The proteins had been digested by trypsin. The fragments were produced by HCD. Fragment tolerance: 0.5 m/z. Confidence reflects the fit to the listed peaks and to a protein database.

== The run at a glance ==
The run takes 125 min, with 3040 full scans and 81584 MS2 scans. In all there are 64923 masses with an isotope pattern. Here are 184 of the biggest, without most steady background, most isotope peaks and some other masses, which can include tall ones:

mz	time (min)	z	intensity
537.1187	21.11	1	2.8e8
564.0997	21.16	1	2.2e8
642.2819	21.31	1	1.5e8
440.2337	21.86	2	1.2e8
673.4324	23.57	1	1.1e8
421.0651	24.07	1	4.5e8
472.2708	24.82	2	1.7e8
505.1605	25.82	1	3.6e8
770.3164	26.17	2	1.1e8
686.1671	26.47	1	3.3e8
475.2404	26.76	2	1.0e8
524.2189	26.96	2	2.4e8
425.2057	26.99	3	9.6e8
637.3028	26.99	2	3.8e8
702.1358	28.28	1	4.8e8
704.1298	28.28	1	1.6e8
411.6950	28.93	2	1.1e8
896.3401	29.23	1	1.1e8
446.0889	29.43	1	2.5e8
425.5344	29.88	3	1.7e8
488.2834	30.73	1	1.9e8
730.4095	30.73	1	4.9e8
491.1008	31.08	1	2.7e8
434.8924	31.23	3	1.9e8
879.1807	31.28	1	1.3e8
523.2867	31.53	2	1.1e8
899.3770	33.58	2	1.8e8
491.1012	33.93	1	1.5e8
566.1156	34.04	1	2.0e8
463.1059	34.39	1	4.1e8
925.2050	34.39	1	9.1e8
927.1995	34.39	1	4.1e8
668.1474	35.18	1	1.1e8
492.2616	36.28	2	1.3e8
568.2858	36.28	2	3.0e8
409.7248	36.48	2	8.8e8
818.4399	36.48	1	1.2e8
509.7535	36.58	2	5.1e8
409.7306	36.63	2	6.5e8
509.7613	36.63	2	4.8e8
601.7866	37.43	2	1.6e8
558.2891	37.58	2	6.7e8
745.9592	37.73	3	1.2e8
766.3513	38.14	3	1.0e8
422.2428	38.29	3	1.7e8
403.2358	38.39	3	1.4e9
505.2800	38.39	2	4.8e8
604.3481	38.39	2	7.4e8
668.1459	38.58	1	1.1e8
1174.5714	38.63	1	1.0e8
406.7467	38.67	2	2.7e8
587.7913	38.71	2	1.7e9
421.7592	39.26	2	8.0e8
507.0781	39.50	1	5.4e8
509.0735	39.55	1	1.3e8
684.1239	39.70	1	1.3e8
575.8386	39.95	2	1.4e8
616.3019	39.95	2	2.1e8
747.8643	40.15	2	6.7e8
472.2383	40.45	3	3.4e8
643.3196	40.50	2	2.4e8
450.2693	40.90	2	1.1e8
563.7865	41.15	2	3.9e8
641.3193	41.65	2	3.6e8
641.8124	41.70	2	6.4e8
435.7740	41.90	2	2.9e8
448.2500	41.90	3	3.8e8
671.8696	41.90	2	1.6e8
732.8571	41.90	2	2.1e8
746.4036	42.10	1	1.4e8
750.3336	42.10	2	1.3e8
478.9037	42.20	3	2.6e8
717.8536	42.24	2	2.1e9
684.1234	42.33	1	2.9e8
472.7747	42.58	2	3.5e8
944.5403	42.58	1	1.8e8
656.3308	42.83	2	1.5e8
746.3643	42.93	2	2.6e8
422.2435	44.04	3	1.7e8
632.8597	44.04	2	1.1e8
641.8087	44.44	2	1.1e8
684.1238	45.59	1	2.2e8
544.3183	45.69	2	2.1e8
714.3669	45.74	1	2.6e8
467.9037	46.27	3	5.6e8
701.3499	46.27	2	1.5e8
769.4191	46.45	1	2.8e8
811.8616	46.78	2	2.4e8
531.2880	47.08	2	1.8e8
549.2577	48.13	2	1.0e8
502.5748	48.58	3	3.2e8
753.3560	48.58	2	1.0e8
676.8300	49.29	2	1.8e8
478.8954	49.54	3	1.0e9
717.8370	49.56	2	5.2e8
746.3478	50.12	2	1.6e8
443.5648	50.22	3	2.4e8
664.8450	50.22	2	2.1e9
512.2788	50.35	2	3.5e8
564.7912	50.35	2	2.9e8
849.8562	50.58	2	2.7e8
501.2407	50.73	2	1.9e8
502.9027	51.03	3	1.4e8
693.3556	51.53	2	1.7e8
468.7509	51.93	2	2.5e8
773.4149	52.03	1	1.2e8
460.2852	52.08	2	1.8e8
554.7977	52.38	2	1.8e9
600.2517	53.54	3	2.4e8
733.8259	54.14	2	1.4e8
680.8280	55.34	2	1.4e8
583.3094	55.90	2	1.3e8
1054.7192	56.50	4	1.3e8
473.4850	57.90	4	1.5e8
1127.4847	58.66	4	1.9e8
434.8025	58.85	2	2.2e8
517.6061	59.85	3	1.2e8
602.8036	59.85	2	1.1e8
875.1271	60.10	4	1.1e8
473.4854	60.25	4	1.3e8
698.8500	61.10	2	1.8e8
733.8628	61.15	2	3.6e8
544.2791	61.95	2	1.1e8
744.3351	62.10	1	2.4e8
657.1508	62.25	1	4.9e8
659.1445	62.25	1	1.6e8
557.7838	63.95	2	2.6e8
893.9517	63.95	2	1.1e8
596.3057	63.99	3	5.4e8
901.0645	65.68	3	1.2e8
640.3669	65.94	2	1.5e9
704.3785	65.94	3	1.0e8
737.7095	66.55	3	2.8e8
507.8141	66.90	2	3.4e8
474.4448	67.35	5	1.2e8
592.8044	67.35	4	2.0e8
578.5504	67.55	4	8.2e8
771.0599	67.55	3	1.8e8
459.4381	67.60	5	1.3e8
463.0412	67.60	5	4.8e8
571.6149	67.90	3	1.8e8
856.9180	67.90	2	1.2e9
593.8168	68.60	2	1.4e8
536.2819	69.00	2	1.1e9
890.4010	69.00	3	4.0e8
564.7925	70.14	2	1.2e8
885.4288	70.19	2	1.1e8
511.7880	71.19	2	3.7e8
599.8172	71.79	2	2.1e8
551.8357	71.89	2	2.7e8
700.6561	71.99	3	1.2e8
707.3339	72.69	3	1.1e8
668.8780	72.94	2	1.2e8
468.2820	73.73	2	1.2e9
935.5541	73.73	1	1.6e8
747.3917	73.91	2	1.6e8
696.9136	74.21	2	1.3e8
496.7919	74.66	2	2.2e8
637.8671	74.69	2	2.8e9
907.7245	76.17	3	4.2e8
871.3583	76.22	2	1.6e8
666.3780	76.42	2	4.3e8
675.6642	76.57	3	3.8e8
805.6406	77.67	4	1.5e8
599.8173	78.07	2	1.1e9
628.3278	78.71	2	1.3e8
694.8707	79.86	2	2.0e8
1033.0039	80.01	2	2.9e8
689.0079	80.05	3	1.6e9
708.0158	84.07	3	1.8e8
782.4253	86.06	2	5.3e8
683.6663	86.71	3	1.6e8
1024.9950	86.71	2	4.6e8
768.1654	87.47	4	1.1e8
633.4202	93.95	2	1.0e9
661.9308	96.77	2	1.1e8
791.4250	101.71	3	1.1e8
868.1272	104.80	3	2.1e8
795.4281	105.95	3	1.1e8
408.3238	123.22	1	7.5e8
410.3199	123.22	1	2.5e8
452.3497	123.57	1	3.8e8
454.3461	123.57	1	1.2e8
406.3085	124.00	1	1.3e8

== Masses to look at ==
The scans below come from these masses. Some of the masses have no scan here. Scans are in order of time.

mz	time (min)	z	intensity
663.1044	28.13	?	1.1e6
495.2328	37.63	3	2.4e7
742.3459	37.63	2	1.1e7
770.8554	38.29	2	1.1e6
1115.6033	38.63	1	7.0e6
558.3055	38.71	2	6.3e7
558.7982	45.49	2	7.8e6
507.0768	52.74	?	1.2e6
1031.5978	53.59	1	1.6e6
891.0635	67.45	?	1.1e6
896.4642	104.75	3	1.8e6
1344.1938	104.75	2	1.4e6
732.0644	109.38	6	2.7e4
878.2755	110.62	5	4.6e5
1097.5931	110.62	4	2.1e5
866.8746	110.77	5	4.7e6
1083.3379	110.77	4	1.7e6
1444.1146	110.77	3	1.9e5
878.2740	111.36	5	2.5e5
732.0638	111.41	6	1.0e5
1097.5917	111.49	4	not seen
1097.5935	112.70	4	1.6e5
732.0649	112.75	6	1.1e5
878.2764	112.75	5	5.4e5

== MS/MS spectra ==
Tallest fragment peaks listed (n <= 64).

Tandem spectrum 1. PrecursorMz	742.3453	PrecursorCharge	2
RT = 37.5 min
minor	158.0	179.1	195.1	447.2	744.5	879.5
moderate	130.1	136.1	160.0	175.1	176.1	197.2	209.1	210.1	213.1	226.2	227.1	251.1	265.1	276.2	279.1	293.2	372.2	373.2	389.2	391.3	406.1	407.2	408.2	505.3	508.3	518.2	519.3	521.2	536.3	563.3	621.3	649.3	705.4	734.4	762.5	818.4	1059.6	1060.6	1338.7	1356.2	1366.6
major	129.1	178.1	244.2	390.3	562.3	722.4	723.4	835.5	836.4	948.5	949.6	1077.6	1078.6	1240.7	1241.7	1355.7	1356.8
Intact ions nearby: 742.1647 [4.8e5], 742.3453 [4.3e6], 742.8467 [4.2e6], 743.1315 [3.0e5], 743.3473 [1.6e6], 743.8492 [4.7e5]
Interpretation: KDYELLC(+57.02)GDNTR
Match confidence: secure, 99%
Peak labels: 136.1 [imm. Y]; 175.1 [y1]; 226.2 [b2-H2O]; 244.2 [b2]; 276.2 [y2]; 372.2 [y3-H2O]; 389.2 [b3-H2O]; 390.3 [y3]; 391.3 [y3 13C]; 407.2 [b3]; 505.3 [y4]; 508.3 [a4]; 518.2 [b4-H2O]; 536.3 [b4]; 562.3 [y5]; 563.3 [y5 13C]; 621.3 [y10²⁺ or a5]; 649.3 [b5]; 705.4 [y6-NH3]; 722.4 [y6]; 723.4 [y6 13C]; 744.5 [b6-H2O]; 762.5 [b6]; 818.4 [y7-NH3]; 835.5 [y7]; 836.4 [y7 13C]; 948.5 [y8]; 949.6 [y8 13C]; 1059.6 [y9-H2O]; 1077.6 [y9]; 1078.6 [y9 13C]; 1240.7 [y10]; 1241.7 [y10 13C]; 1338.7 [y11-NH3]; 1355.7 [y11]

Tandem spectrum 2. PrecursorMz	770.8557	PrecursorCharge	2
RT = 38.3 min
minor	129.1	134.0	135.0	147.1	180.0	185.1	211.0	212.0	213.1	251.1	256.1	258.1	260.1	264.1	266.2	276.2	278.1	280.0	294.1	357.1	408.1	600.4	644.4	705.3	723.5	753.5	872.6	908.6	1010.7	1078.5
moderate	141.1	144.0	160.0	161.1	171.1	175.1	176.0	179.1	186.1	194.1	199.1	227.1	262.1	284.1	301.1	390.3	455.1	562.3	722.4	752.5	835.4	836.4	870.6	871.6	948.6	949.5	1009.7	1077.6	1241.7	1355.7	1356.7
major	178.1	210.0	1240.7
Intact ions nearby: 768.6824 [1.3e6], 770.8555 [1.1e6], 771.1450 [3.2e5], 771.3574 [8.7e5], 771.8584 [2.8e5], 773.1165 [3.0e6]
Relative to scan 1, this peptide measures about 57.02 Da heavier. Shared peaks include that scan's y3, y5, y6, y7, y8, y9, y10 and y11. Shifted by that mass: that scan's b2 to 301.1.
Interpretation: (+57.02)-KDYELLC(+57.02)GDNTR
Match confidence: favoured, 80%
Competing matches: K(+57.02)DYELLC(+57.02)GDNTR [outside chance, 10%]; something unlisted [outside chance, 10%]
Peak labels for the leading candidate: 175.1 [y1]; 186.1 [b1]; 258.1 [y2-H2O]; 276.2 [y2]; 284.1 [b2-NH3]; 301.1 [b2]; 390.3 [y3]; 562.3 [y5]; 705.3 [y6-NH3]; 722.4 [y6]; 723.5 [y6 13C]; 835.4 [y7]; 836.4 [y7 13C]; 948.6 [y8]; 949.5 [y8 13C]; 1077.6 [y9]; 1078.5 [y9 13C]; 1240.7 [y10]; 1241.7 [y10 13C]; 1355.7 [y11]; 1356.7 [y11 13C]

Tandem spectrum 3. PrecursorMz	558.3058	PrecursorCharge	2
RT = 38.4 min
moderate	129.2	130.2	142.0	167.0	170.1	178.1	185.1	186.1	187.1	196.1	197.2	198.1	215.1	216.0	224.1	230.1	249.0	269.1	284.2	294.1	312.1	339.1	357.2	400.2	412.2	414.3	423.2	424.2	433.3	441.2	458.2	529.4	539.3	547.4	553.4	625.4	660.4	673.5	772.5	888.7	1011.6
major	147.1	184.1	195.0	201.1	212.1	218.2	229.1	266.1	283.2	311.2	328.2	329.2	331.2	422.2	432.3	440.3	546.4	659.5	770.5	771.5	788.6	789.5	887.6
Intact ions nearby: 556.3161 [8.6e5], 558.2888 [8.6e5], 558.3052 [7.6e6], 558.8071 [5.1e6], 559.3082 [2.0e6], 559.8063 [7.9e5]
Interpretation: NNVELNTLAK
Match confidence: secure, 99%
Peak labels: 129.2 [y1-H2O]; 147.1 [y1]; 201.1 [a2 or y2-NH3]; 212.1 [b2-NH3]; 218.2 [y2]; 229.1 [b2]; 311.2 [b3-NH3]; 328.2 [b3]; 331.2 [y3]; 414.3 [y4-H2O]; 432.3 [y4]; 433.3 [y4 13C]; 440.3 [b4-NH3]; 441.2 [b4-NH3 13C]; 546.4 [y5]; 547.4 [y5 13C]; 553.4 [b5-NH3]; 659.5 [y6]; 660.4 [y6 13C]; 788.6 [y7]; 789.5 [y7 13C]; 887.6 [y8]; 888.7 [y8 13C]

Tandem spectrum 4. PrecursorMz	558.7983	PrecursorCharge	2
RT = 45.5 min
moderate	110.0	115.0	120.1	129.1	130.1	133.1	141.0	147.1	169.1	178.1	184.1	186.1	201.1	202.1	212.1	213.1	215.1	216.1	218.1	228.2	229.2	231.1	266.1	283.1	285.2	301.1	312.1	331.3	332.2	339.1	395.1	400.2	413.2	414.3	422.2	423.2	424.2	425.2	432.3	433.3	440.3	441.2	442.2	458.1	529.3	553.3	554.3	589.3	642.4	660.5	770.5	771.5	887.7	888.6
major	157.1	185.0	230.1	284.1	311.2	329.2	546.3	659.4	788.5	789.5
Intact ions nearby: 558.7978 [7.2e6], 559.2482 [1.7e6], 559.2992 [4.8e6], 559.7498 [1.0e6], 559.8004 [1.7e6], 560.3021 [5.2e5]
Against scan 3, this peptide measures about 0.99 Da heavier. The peaks in common include that scan's y1, y2, y3, y4, y5, y6, y7 and y8.
Interpretation: N(+0.98)NVELNTLAK
Match confidence: favoured, 65%
Competing matches: NN(+0.98)VELNTLAK [outside chance, 35%]
Peak labels for the leading candidate: 129.1 [y1-H2O]; 147.1 [y1]; 201.1 [y2-NH3]; 202.1 [a2]; 212.1 [b2-H2O]; 213.1 [b2-NH3]; 218.1 [y2]; 230.1 [b2]; 301.1 [a3]; 311.2 [b3-H2O]; 329.2 [b3]; 331.3 [y3]; 432.3 [y4]; 433.3 [y4 13C]; 440.3 [b4-H2O]; 458.1 [b4]; 529.3 [y5-NH3]; 546.3 [y5]; 553.3 [b5-H2O]; 642.4 [y6-NH3]; 659.4 [y6]; 660.5 [y6 13C]; 788.5 [y7]; 789.5 [y7 13C]; 887.7 [y8]; 888.6 [y8 13C]

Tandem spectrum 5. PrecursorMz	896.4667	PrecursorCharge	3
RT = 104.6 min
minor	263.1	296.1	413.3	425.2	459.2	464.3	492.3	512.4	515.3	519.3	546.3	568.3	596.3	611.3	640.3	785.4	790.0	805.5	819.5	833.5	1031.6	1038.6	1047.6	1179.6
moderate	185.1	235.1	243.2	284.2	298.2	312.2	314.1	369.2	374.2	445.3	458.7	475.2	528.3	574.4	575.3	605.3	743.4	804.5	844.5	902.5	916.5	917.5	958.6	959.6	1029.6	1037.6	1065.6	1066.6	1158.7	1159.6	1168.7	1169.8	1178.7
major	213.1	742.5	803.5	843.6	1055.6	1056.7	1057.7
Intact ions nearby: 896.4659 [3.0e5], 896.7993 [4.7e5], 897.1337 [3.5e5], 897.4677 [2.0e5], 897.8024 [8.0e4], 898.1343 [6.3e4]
Interpretation: DFPDVLSGAYIIEVIPDTPAEAGGLK
Match confidence: favoured, 70%
Competing matches: DFPDVISGAYIIEVIPDTPAEAGGLK [outside chance, 30%]
Peak labels for the leading candidate: 235.1 [a2]; 243.2 [y2-NH3]; 263.1 [b2]; 374.2 [y4]; 445.3 [y5]; 475.2 [b4]; 574.4 [y6 or b5]; 742.5 [y8]; 743.4 [y8 13C]; 843.6 [y9]; 844.5 [y9 13C]; 902.5 [b9]; 958.6 [y10]; 959.6 [y10 13C]; 1037.6 [y11-H2O or a10]; 1047.6 [b10-H2O]; 1055.6 [y11]; 1056.7 [y11 13C]; 1065.6 [b10]; 1066.6 [b10 13C]; 1168.7 [y12]; 1178.7 [b11]; 1179.6 [b11 13C]

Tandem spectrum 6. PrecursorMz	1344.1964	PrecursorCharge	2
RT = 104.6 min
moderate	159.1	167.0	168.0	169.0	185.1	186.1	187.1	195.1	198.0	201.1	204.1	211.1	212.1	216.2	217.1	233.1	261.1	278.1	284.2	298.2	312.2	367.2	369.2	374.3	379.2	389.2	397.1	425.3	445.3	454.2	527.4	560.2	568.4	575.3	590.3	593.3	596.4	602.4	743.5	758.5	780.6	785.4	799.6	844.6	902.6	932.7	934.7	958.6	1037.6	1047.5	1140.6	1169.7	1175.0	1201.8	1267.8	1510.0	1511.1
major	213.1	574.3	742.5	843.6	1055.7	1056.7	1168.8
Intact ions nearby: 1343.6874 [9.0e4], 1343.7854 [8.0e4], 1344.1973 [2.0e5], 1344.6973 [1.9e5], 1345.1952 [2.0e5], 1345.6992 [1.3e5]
Interpretation: DFPDVLSGAYIIEVIPDTPAEAGGLK
Match confidence: uncertain, 60%
Competing matches: DFPDVISGAYIIEVIPDTPAEAGGLK [outside chance, 25%]
Peak labels for the leading candidate: 374.3 [y4]; 445.3 [y5]; 574.3 [b5]; 575.3 [b5 13C]; 742.5 [y8]; 743.5 [y8 13C]; 843.6 [y9]; 844.6 [y9 13C]; 902.6 [b9]; 958.6 [y10]; 1037.6 [a10 or y11-H2O]; 1047.5 [b10-H2O]; 1055.7 [y11]; 1056.7 [y11 13C]; 1168.8 [y12]; 1169.7 [y12 13C]; 1267.8 [y13]; 1510.0 [y15]; 1511.1 [y15 13C]

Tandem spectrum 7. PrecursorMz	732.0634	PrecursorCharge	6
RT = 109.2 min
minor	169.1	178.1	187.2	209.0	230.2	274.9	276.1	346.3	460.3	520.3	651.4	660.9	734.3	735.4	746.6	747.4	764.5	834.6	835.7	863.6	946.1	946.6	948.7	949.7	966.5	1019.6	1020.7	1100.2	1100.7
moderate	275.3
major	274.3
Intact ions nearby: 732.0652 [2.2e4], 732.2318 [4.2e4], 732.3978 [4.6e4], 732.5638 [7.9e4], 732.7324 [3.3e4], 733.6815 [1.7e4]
Interpretation: LLSHSLLVTLAC(+57.02)H(+57.02)LPNDFTPAVHASLDKFLANVSTVLTSK
Match confidence: outside chance, 15%
Competing matches: LLSHSLLVTLAC(+57.02)HLPNDFTPAVH(+57.02)ASLDKFLANVSTVLTSK [outside chance, 15%]; something unlisted [favoured, 70%]
Peak labels for the leading candidate: 274.3 [y5²⁺]; 764.5 [b7]; 946.6 [b9-H2O]

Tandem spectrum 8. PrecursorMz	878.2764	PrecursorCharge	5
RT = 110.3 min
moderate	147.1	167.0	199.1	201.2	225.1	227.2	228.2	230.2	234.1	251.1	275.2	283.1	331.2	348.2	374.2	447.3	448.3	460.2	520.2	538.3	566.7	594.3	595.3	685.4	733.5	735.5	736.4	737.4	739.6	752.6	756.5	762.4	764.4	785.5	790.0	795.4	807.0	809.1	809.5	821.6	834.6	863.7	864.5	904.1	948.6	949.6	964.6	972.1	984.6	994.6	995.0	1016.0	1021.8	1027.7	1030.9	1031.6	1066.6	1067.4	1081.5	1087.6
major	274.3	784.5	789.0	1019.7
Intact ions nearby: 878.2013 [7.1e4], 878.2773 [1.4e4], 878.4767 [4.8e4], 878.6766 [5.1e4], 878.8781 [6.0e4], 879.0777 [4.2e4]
Interpretation: LLSHSLLVTLAC(+57.02)HLPNDFTPAVH(+57.02)ASLDKFLANVSTVLTSK
Match confidence: uncertain, 40%
Competing matches: LLSHSLLVTLAC(+57.02)H(+57.02)LPNDFTPAVHASLDKFLANVSTVLTSK [outside chance, 10%]; LLSHSLLVTLAC(+57.02)HLPNDFTPAVHASLD(+57.02)KFLANVSTVLTSK [outside chance, 10%]; LLSHSLLVTLAC(+57.02)HLPNDFTPAVHASLDK(+57.02)FLANVSTVLTSK [outside chance, 5%]; something unlisted [outside chance, 35%]
Peak labels for the leading candidate: 147.1 [y1]; 199.1 [a2]; 227.2 [b2]; 234.1 [y2]; 274.3 [y5²⁺]; 448.3 [y4]; 538.3 [b5]; 735.5 [y7]; 736.4 [y7 13C]; 752.6 [y21³⁺]; 764.4 [b7]; 834.6 [y8]; 863.7 [b8]; 948.6 [y9]; 949.6 [y9 13C]; 964.6 [b9]; 1019.7 [y10]; 1067.4 [b19²⁺]

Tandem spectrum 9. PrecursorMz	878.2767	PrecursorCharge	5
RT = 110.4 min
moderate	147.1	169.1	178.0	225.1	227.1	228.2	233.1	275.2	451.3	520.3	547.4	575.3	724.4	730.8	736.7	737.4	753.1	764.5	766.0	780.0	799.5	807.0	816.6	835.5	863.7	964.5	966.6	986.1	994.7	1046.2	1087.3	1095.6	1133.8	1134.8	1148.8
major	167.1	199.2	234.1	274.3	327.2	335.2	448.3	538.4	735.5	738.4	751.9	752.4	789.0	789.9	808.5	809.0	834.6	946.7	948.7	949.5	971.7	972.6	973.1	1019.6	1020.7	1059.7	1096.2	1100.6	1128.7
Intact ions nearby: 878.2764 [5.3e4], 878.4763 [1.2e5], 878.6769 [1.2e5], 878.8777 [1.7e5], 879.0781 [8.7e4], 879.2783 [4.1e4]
Interpretation: LLSHSLLVTLAC(+57.02)H(+57.02)LPNDFTPAVHASLDKFLANVSTVLTSK
Match confidence: favoured, 75%
Competing matches: LLSHSLLVTLAC(+57.02)HLPND(+57.02)FTPAVHASLDKFLANVSTVLTSK [outside chance, 5%]; something unlisted [outside chance, 20%]
Peak labels for the leading candidate: 147.1 [y1]; 199.2 [a2]; 227.1 [b2]; 234.1 [y2]; 274.3 [y5²⁺]; 335.2 [y3]; 448.3 [y4]; 451.3 [b4]; 538.4 [b5]; 547.4 [y5]; 735.5 [y7]; 736.7 [y7 13C]; 764.5 [b7]; 808.5 [b14²⁺]; 834.6 [y8]; 835.5 [y8 13C]; 863.7 [b8]; 948.7 [y9]; 971.7 [b17²⁺]; 1019.6 [y10]; 1020.7 [y10 13C]; 1059.7 [b10-H2O]; 1095.6 [b19²⁺]; 1148.8 [b11]

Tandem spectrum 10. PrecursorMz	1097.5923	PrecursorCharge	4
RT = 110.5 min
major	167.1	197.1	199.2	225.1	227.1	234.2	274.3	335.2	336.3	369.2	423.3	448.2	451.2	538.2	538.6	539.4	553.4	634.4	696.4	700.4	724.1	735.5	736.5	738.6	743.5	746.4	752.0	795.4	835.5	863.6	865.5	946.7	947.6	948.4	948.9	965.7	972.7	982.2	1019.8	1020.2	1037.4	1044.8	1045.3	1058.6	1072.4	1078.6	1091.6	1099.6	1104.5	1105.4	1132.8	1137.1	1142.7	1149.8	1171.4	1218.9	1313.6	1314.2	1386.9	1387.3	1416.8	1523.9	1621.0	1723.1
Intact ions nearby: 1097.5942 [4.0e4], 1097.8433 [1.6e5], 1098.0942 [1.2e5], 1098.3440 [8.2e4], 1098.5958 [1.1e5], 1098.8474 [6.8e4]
Interpretation: LLSHSLLVTLAC(+57.02)H(+57.02)LPNDFTPAVHASLDKFLANVSTVLTSK
Match confidence: favoured, 70%
Competing matches: something unlisted [outside chance, 30%]
Peak labels: 199.2 [a2]; 234.2 [y2]; 335.2 [y3]; 448.2 [y4]; 451.2 [b4]; 538.2 [b5]; 539.4 [b10²⁺]; 735.5 [y7]; 752.0 [b13²⁺]; 863.6 [b8]; 1019.8 [y10]; 1045.3 [b18²⁺]; 1099.6 [y21²⁺]; 1104.5 [y30³⁺]; 1132.8 [y11]; 1386.9 [y26²⁺]; 1723.1 [y16]

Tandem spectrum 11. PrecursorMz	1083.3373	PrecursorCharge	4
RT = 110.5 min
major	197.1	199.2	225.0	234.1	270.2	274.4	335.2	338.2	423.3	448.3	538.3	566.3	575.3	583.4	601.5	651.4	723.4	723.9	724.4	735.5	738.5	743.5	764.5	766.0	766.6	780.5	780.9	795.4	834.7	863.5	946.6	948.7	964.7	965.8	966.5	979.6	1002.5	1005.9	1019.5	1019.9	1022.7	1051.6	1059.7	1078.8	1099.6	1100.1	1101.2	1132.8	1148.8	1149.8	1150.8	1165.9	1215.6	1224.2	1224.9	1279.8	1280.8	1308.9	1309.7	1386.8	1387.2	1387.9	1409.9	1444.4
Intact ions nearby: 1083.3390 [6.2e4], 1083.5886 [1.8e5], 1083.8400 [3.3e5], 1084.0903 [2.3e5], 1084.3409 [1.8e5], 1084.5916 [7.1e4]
Interpretation: LLSHSLLVTLAC(+57.02)HLPNDFTPAVHASLDKFLANVSTVLTSK
Match confidence: secure, 99%
Peak labels: 199.2 [a2]; 234.1 [y2]; 274.4 [y5²⁺]; 335.2 [y3]; 423.3 [a4 or b8-H2O²⁺]; 448.3 [y4]; 538.3 [b5]; 651.4 [b6]; 723.4 [b13²⁺]; 735.5 [y7]; 764.5 [b7]; 834.7 [y8]; 863.5 [b8]; 946.6 [b9-H2O]; 948.7 [y9]; 964.7 [b9]; 965.8 [b9 13C]; 1019.5 [y10]; 1078.8 [prec-H2O⁴⁺]; 1099.6 [y21²⁺]; 1132.8 [y11]; 1148.8 [b11]; 1279.8 [y12]; 1280.8 [y12 13C]; 1386.8 [y26²⁺]

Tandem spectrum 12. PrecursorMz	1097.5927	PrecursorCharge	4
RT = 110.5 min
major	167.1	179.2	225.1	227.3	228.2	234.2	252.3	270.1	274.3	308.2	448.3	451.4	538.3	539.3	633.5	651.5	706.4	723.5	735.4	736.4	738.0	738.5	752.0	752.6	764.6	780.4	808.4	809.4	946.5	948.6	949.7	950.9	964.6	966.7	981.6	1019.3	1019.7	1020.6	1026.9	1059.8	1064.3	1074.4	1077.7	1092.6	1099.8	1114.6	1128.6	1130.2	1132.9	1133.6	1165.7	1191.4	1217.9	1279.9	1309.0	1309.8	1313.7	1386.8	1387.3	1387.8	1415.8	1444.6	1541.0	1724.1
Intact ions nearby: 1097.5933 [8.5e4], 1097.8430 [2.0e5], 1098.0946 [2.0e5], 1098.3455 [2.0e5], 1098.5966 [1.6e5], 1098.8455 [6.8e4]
Relative to scan 11, the neutral mass is about 57.02 Da heavier. Shared peaks include scan 11's y4, y7, y9, y10, y11, y12, y21²⁺ and y26²⁺. Moved by the same mass, divided by the ion's charge: scan 11's b13²⁺ to 752.0.
Interpretation: LLSHSLLVTLAC(+57.02)H(+57.02)LPNDFTPAVHASLDKFLANVSTVLTSK
Match confidence: uncertain, 55%
Competing matches: LLSHSLLVTLAC(+57.02)HLPNDFTPAVH(+57.02)ASLDKFLANVSTVLTSK [outside chance, 10%]; LLSHSLLVTLAC(+57.02)HLPND(+57.02)FTPAVHASLDKFLANVSTVLTSK [outside chance, 5%]; something unlisted [outside chance, 30%]
Peak labels for the leading candidate: 227.3 [b2]; 234.2 [y2]; 448.3 [y4]; 451.4 [b4]; 538.3 [b5]; 651.5 [b6]; 735.4 [y7]; 752.0 [b13²⁺]; 764.6 [b7]; 948.6 [y9]; 964.6 [b9]; 1019.7 [y10]; 1020.6 [y10 13C]; 1077.7 [b10]; 1099.8 [y21²⁺]; 1132.9 [y11]; 1279.9 [y12]; 1309.0 [b12]; 1309.8 [b12 13C]; 1386.8 [y26²⁺]

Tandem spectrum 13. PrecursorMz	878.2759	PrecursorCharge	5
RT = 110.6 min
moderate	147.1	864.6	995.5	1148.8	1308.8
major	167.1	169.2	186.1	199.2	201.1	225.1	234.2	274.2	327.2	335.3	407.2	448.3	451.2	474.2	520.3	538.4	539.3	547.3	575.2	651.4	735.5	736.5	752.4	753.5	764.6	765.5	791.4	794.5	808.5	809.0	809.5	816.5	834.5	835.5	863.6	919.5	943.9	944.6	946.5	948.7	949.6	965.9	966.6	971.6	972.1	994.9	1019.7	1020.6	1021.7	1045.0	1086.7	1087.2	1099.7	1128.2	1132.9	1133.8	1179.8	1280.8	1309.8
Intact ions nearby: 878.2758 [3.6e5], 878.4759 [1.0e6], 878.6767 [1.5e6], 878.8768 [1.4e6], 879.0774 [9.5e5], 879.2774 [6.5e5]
Against scan 11, this peptide measures about 57.02 Da heavier. Shared peaks include scan 11's y4, y5²⁺, y7, y8, y9, y10, y11 and y21²⁺.
Interpretation: LLSHSLLVTLAC(+57.02)H(+57.02)LPNDFTPAVHASLDKFLANVSTVLTSK
Match confidence: favoured, 70%
Competing matches: something unlisted [outside chance, 30%]
Peak labels: 147.1 [y1]; 199.2 [a2]; 234.2 [y2]; 274.2 [y5²⁺]; 335.3 [y3]; 448.3 [y4]; 451.2 [b4]; 520.3 [b5-H2O]; 538.4 [b5]; 547.3 [y5]; 575.2 [b11²⁺]; 651.4 [b6]; 735.5 [y7]; 764.6 [b7]; 765.5 [b7 13C]; 808.5 [b14²⁺]; 816.5 [y8-H2O or y23³⁺]; 834.5 [y8]; 835.5 [y8 13C]; 863.6 [b8]; 864.6 [b8 13C]; 948.7 [y9]; 971.6 [b17²⁺]; 1019.7 [y10]; 1020.6 [y10 13C]; 1045.0 [b18²⁺]; 1099.7 [y21²⁺]; 1132.9 [y11]; 1133.8 [y11 13C]; 1148.8 [b11]; 1179.8 [b21²⁺]; 1280.8 [a12]; 1308.8 [b12]

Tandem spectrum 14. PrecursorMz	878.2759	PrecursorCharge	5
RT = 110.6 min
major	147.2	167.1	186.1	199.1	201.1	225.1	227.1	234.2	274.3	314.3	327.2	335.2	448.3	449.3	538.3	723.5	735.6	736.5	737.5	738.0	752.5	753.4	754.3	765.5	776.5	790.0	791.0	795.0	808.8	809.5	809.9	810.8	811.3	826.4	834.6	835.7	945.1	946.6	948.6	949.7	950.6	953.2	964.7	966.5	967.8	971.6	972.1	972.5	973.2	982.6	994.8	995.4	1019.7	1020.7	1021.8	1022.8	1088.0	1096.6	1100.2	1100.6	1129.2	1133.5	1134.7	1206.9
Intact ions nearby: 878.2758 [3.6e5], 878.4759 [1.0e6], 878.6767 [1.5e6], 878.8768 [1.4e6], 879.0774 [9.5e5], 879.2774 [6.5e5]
Interpretation: unknown

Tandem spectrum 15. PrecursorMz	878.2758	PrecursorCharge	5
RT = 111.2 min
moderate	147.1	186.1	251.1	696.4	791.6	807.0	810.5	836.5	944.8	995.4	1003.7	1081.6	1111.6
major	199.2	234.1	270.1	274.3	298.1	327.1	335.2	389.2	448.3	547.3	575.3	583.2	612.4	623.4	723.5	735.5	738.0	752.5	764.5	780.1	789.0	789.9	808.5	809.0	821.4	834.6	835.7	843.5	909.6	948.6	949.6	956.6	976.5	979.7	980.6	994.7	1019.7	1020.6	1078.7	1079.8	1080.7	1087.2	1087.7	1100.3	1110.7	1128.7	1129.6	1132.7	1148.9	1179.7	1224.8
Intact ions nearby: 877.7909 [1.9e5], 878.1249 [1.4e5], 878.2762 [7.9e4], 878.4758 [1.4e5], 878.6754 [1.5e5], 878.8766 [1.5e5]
Interpretation: LLSHSLLVTLAC(+57.02)HLPNDFTPAVH(+57.02)ASLDKFLANVSTVLTSK
Match confidence: outside chance, 30%
Competing matches: LLSH(+57.02)SLLVTLAC(+57.02)HLPNDFTPAVHASLDKFLANVSTVLTSK [outside chance, 20%]; LLSHSLLVTLAC(+57.02)HLPNDFTPAVHASLD(+57.02)KFLANVSTVLTSK [outside chance, 10%]; LLSHSLLVTLAC(+57.02)H(+57.02)LPNDFTPAVHASLDKFLANVSTVLTSK [outside chance, 5%]; something unlisted [outside chance, 35%]
Peak labels for the leading candidate: 147.1 [y1]; 199.2 [a2]; 234.1 [y2]; 274.3 [y5²⁺]; 335.2 [y3]; 448.3 [y4]; 547.3 [y5]; 723.5 [b13²⁺]; 735.5 [y7]; 764.5 [b7]; 780.1 [b14²⁺]; 834.6 [y8]; 948.6 [y9]; 949.6 [y9 13C]; 994.7 [y18²⁺]; 1019.7 [y10]; 1020.6 [y10 13C]; 1132.7 [y11]; 1148.9 [b11]

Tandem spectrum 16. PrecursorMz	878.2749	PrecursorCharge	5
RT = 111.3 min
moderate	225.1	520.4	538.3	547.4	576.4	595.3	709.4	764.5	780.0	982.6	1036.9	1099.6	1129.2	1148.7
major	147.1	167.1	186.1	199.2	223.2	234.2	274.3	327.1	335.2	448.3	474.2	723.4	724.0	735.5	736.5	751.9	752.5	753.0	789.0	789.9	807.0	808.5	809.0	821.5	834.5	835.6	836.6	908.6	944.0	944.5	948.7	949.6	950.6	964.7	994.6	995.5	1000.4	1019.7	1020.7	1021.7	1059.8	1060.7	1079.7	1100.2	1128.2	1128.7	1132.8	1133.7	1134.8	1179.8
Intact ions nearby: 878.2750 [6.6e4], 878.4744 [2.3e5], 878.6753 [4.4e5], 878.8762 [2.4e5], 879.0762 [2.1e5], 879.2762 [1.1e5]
Interpretation: LLSHSLLVTLAC(+57.02)HLPNDFTPAVH(+57.02)ASLDKFLANVSTVLTSK
Match confidence: uncertain, 40%
Competing matches: LLSHSLLVTLAC(+57.02)HLPNDFTPAVHASLD(+57.02)KFLANVSTVLTSK [outside chance, 10%]; LLSHSLLVTLAC(+57.02)HLPNDFTPAVHASLDK(+57.02)FLANVSTVLTSK [outside chance, 5%]; something unlisted [uncertain, 45%]
Peak labels for the leading candidate: 147.1 [y1]; 199.2 [a2]; 234.2 [y2]; 274.3 [y5²⁺]; 335.2 [y3]; 448.3 [y4]; 520.4 [b5-H2O]; 538.3 [b5]; 547.4 [y5]; 723.4 [b13²⁺]; 735.5 [y7]; 736.5 [y7 13C]; 764.5 [b7]; 780.0 [b14²⁺]; 834.5 [y8]; 835.6 [y23³⁺ or a8]; 944.0 [y26³⁺]; 948.7 [y9]; 949.6 [y9 13C]; 964.7 [b9]; 994.6 [y18²⁺ or b27³⁺]; 1019.7 [y10]; 1020.7 [y10 13C]; 1079.7 [y20²⁺]; 1128.2 [y21²⁺]; 1132.8 [y11]; 1133.7 [y11 13C]; 1148.7 [b11]

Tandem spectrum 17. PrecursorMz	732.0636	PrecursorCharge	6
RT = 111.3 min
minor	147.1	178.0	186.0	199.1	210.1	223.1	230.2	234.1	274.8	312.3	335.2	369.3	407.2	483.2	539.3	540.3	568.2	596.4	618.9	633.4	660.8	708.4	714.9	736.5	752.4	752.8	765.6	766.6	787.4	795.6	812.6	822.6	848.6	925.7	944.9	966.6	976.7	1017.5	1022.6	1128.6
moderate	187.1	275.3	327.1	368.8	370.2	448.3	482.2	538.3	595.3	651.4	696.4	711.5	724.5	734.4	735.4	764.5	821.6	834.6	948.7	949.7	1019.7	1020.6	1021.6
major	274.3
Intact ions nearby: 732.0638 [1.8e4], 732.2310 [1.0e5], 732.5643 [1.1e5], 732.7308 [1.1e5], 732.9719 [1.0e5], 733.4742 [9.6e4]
Interpretation: unassigned

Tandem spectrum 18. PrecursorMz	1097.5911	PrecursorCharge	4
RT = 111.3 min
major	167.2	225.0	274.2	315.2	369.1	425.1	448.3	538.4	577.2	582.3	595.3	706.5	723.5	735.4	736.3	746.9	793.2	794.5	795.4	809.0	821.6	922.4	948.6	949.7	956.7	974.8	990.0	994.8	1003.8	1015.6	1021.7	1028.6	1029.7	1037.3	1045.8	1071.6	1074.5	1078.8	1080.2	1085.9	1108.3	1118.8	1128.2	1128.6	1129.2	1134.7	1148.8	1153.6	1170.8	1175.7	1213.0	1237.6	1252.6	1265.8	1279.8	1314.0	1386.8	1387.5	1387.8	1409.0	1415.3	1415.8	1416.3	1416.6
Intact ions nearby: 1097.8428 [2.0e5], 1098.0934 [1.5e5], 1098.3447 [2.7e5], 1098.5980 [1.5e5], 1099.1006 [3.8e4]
Interpretation: (+57.02)-LLSHSLLVTLAC(+57.02)HLPNDFTPAVHASLDKFLANVSTVLTSK
Match confidence: outside chance, 20%
Competing matches: LLSH(+57.02)SLLVTLAC(+57.02)HLPNDFTPAVHASLDKFLANVSTVLTSK [outside chance, 20%]; something unlisted [uncertain, 60%]
Peak labels for the leading candidate: 448.3 [y4]; 595.3 [b5]; 735.4 [y7]; 736.3 [y7 13C]; 821.6 [b7]; 948.6 [y9]; 1134.7 [b10]; 1279.8 [y12]; 1386.8 [y26²⁺]

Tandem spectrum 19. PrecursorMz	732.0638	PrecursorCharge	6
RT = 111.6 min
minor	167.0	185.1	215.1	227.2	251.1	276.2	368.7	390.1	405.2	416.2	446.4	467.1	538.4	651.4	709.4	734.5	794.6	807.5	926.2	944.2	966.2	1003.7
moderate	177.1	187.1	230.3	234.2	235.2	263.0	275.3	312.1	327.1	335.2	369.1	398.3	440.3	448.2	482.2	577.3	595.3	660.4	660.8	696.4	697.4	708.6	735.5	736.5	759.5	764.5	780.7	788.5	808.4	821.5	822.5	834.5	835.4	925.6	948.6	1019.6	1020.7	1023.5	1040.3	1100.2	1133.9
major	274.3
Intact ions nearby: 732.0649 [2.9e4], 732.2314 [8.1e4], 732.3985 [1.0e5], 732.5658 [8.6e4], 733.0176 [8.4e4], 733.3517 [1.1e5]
Interpretation: unidentified

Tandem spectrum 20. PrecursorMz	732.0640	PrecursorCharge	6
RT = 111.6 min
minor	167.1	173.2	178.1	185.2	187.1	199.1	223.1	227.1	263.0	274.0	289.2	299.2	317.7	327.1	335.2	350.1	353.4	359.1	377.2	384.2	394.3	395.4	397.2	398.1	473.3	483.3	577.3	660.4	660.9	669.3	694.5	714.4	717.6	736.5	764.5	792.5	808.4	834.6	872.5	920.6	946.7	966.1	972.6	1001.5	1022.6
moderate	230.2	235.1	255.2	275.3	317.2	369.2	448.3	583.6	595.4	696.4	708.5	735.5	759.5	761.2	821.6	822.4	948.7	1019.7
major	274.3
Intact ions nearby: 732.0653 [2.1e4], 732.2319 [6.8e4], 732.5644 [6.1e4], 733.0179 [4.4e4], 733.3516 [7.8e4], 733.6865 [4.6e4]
Interpretation: (+57.02)-LLSHSLLVTLAC(+57.02)HLPNDFTPAVHASLDKFLANVSTVLTSK
Match confidence: outside chance, 20%
Competing matches: LLSH(+57.02)SLLVTLAC(+57.02)HLPNDFTPAVHASLDKFLANVSTVLTSK [outside chance, 15%]; something unlisted [favoured, 65%]
Peak labels for the leading candidate: 274.3 [y5²⁺]; 317.2 [y3-H2O]; 335.2 [y3]; 448.3 [y4]; 595.4 [b5]; 708.5 [b6]; 735.5 [y7]; 821.6 [b7]; 822.4 [b7 13C]; 834.6 [y8]; 920.6 [b8]; 948.7 [y9]; 1019.7 [y10]

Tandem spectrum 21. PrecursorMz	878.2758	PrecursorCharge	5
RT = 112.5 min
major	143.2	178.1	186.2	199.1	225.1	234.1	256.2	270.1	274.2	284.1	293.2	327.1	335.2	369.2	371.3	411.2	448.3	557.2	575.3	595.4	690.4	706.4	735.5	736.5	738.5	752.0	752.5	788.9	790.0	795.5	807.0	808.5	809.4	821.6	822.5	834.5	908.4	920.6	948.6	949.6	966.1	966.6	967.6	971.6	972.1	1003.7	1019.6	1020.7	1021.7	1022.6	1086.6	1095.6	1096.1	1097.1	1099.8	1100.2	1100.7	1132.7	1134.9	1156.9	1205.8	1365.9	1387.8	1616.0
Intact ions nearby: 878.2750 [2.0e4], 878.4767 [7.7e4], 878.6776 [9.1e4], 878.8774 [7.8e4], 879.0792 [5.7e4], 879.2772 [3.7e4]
Interpretation: LLSH(+57.02)SLLVTLAC(+57.02)HLPNDFTPAVHASLDKFLANVSTVLTSK
Match confidence: outside chance, 30%
Competing matches: (+57.02)-LLSHSLLVTLAC(+57.02)HLPNDFTPAVHASLDKFLANVSTVLTSK [outside chance, 20%]; something unlisted [uncertain, 50%]
Peak labels for the leading candidate: 234.1 [y2]; 274.2 [y5²⁺]; 335.2 [y3]; 448.3 [y4]; 595.4 [b5]; 690.4 [b6-H2O]; 735.5 [y7]; 736.5 [y7 13C]; 752.0 [b13²⁺]; 808.5 [b14²⁺]; 821.6 [b7]; 822.5 [b7 13C]; 834.5 [y8]; 920.6 [b8]; 948.6 [y9]; 949.6 [y9 13C]; 966.1 [y18²⁺]; 971.6 [b17²⁺]; 1019.6 [y10]; 1020.7 [y10 13C]; 1021.7 [b9]; 1022.6 [b9 13C]; 1095.6 [b19²⁺]; 1099.8 [y21²⁺]; 1132.7 [y11]; 1134.9 [b10]; 1156.9 [y32³⁺]; 1205.8 [b11]; 1365.9 [b12]; 1387.8 [y38³⁺]; 1616.0 [b14]

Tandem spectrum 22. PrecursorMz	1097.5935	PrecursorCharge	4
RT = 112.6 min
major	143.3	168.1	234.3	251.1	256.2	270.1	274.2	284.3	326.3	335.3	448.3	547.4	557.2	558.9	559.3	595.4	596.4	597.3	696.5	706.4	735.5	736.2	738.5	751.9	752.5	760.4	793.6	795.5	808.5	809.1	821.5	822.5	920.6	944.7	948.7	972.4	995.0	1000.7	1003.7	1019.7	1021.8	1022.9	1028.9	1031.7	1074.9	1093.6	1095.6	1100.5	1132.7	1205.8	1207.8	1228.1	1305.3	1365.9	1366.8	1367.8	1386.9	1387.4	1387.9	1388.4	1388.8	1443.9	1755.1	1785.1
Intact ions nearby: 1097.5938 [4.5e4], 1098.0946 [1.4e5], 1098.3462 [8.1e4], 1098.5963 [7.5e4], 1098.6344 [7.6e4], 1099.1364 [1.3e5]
Interpretation: LLSH(+57.02)SLLVTLAC(+57.02)HLPNDFTPAVHASLDKFLANVSTVLTSK
Match confidence: outside chance, 20%
Competing matches: (+57.02)-LLSHSLLVTLAC(+57.02)HLPNDFTPAVHASLDKFLANVSTVLTSK [outside chance, 10%]; something unlisted [favoured, 70%]
Peak labels for the leading candidate: 168.1 [y3²⁺]; 234.3 [y2]; 274.2 [y5²⁺]; 335.3 [y3]; 448.3 [y4]; 547.4 [y5]; 595.4 [b5]; 735.5 [y7]; 751.9 [b13²⁺]; 793.6 [a7]; 808.5 [b14²⁺]; 821.5 [b7]; 920.6 [b8]; 948.7 [y9]; 1003.7 [b9-H2O]; 1019.7 [y10]; 1021.8 [b9]; 1095.6 [b19²⁺]; 1132.7 [y11]; 1205.8 [b11]; 1365.9 [b12]; 1386.9 [y26²⁺]; 1387.9 [y38³⁺]

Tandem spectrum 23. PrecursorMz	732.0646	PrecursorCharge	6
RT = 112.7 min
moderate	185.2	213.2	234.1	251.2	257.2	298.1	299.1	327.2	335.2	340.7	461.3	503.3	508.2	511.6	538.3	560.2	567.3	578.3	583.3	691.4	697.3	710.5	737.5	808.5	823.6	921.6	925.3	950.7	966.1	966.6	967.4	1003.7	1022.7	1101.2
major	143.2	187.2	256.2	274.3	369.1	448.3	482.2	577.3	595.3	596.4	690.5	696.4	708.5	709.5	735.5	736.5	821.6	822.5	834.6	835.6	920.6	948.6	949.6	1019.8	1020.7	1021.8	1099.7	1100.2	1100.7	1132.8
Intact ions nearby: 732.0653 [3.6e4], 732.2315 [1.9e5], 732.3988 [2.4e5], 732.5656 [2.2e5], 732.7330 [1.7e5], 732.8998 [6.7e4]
Interpretation: (+57.02)-LLSHSLLVTLAC(+57.02)HLPNDFTPAVHASLDKFLANVSTVLTSK
Match confidence: outside chance, 35%
Competing matches: something unlisted [favoured, 65%]
Peak labels: 143.2 [a1]; 234.1 [y2]; 256.2 [a2]; 274.3 [y5²⁺]; 335.2 [y3]; 448.3 [y4]; 511.6 [b9²⁺]; 595.3 [b5]; 690.5 [b6-H2O]; 691.4 [b6-H2O 13C]; 708.5 [b6]; 709.5 [b6 13C]; 735.5 [y7]; 736.5 [y7 13C]; 808.5 [b14²⁺]; 821.6 [b7]; 822.5 [b7 13C]; 834.6 [y8]; 920.6 [b8]; 921.6 [b8 13C]; 948.6 [y9]; 949.6 [y9 13C]; 966.1 [y18²⁺]; 1003.7 [b9-H2O]; 1019.8 [y10]; 1020.7 [y10 13C]; 1099.7 [y21²⁺]; 1132.8 [y11]

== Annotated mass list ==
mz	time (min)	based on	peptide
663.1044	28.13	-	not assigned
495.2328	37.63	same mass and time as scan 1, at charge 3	KDYELLC(+57.02)GDNTR
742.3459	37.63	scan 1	KDYELLC(+57.02)GDNTR
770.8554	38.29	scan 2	(+57.02)-KDYELLC(+57.02)GDNTR (site uncertain)
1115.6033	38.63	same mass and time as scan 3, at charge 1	NNVELNTLAK
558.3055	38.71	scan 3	NNVELNTLAK
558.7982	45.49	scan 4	N(+0.98)NVELNTLAK (site uncertain)
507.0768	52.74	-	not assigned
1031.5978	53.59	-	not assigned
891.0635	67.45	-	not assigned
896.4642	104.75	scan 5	DFPDVLSGAYIIEVIPDTPAEAGGLK (I or L uncertain)
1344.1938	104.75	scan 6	DFPDVLSGAYIIEVIPDTPAEAGGLK (I or L uncertain)
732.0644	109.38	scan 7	LLSHSLLVTLAC(+57.02)H(+57.02)LPNDFTPAVHASLDKFLANVSTVLTSK (only a guess)
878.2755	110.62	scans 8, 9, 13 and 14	LLSHSLLVTLAC(+57.02)H(+57.02)LPNDFTPAVHASLDKFLANVSTVLTSK (uncertain)
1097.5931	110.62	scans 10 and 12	LLSHSLLVTLAC(+57.02)H(+57.02)LPNDFTPAVHASLDKFLANVSTVLTSK (uncertain)
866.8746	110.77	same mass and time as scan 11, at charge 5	LLSHSLLVTLAC(+57.02)HLPNDFTPAVHASLDKFLANVSTVLTSK
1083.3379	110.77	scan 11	LLSHSLLVTLAC(+57.02)HLPNDFTPAVHASLDKFLANVSTVLTSK
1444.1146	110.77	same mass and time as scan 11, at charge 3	LLSHSLLVTLAC(+57.02)HLPNDFTPAVHASLDKFLANVSTVLTSK
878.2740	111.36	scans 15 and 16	LLSHSLLVTLAC(+57.02)HLPNDFTPAVH(+57.02)ASLDKFLANVSTVLTSK (only a guess)
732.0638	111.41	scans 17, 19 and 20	(+57.02)-LLSHSLLVTLAC(+57.02)HLPNDFTPAVHASLDKFLANVSTVLTSK (only a guess)
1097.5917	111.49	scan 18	(+57.02)-LLSHSLLVTLAC(+57.02)HLPNDFTPAVHASLDKFLANVSTVLTSK (only a guess)
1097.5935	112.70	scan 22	LLSH(+57.02)SLLVTLAC(+57.02)HLPNDFTPAVHASLDKFLANVSTVLTSK (only a guess)
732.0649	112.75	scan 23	(+57.02)-LLSHSLLVTLAC(+57.02)HLPNDFTPAVHASLDKFLANVSTVLTSK (only a guess)
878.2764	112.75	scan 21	LLSH(+57.02)SLLVTLAC(+57.02)HLPNDFTPAVHASLDKFLANVSTVLTSK (only a guess)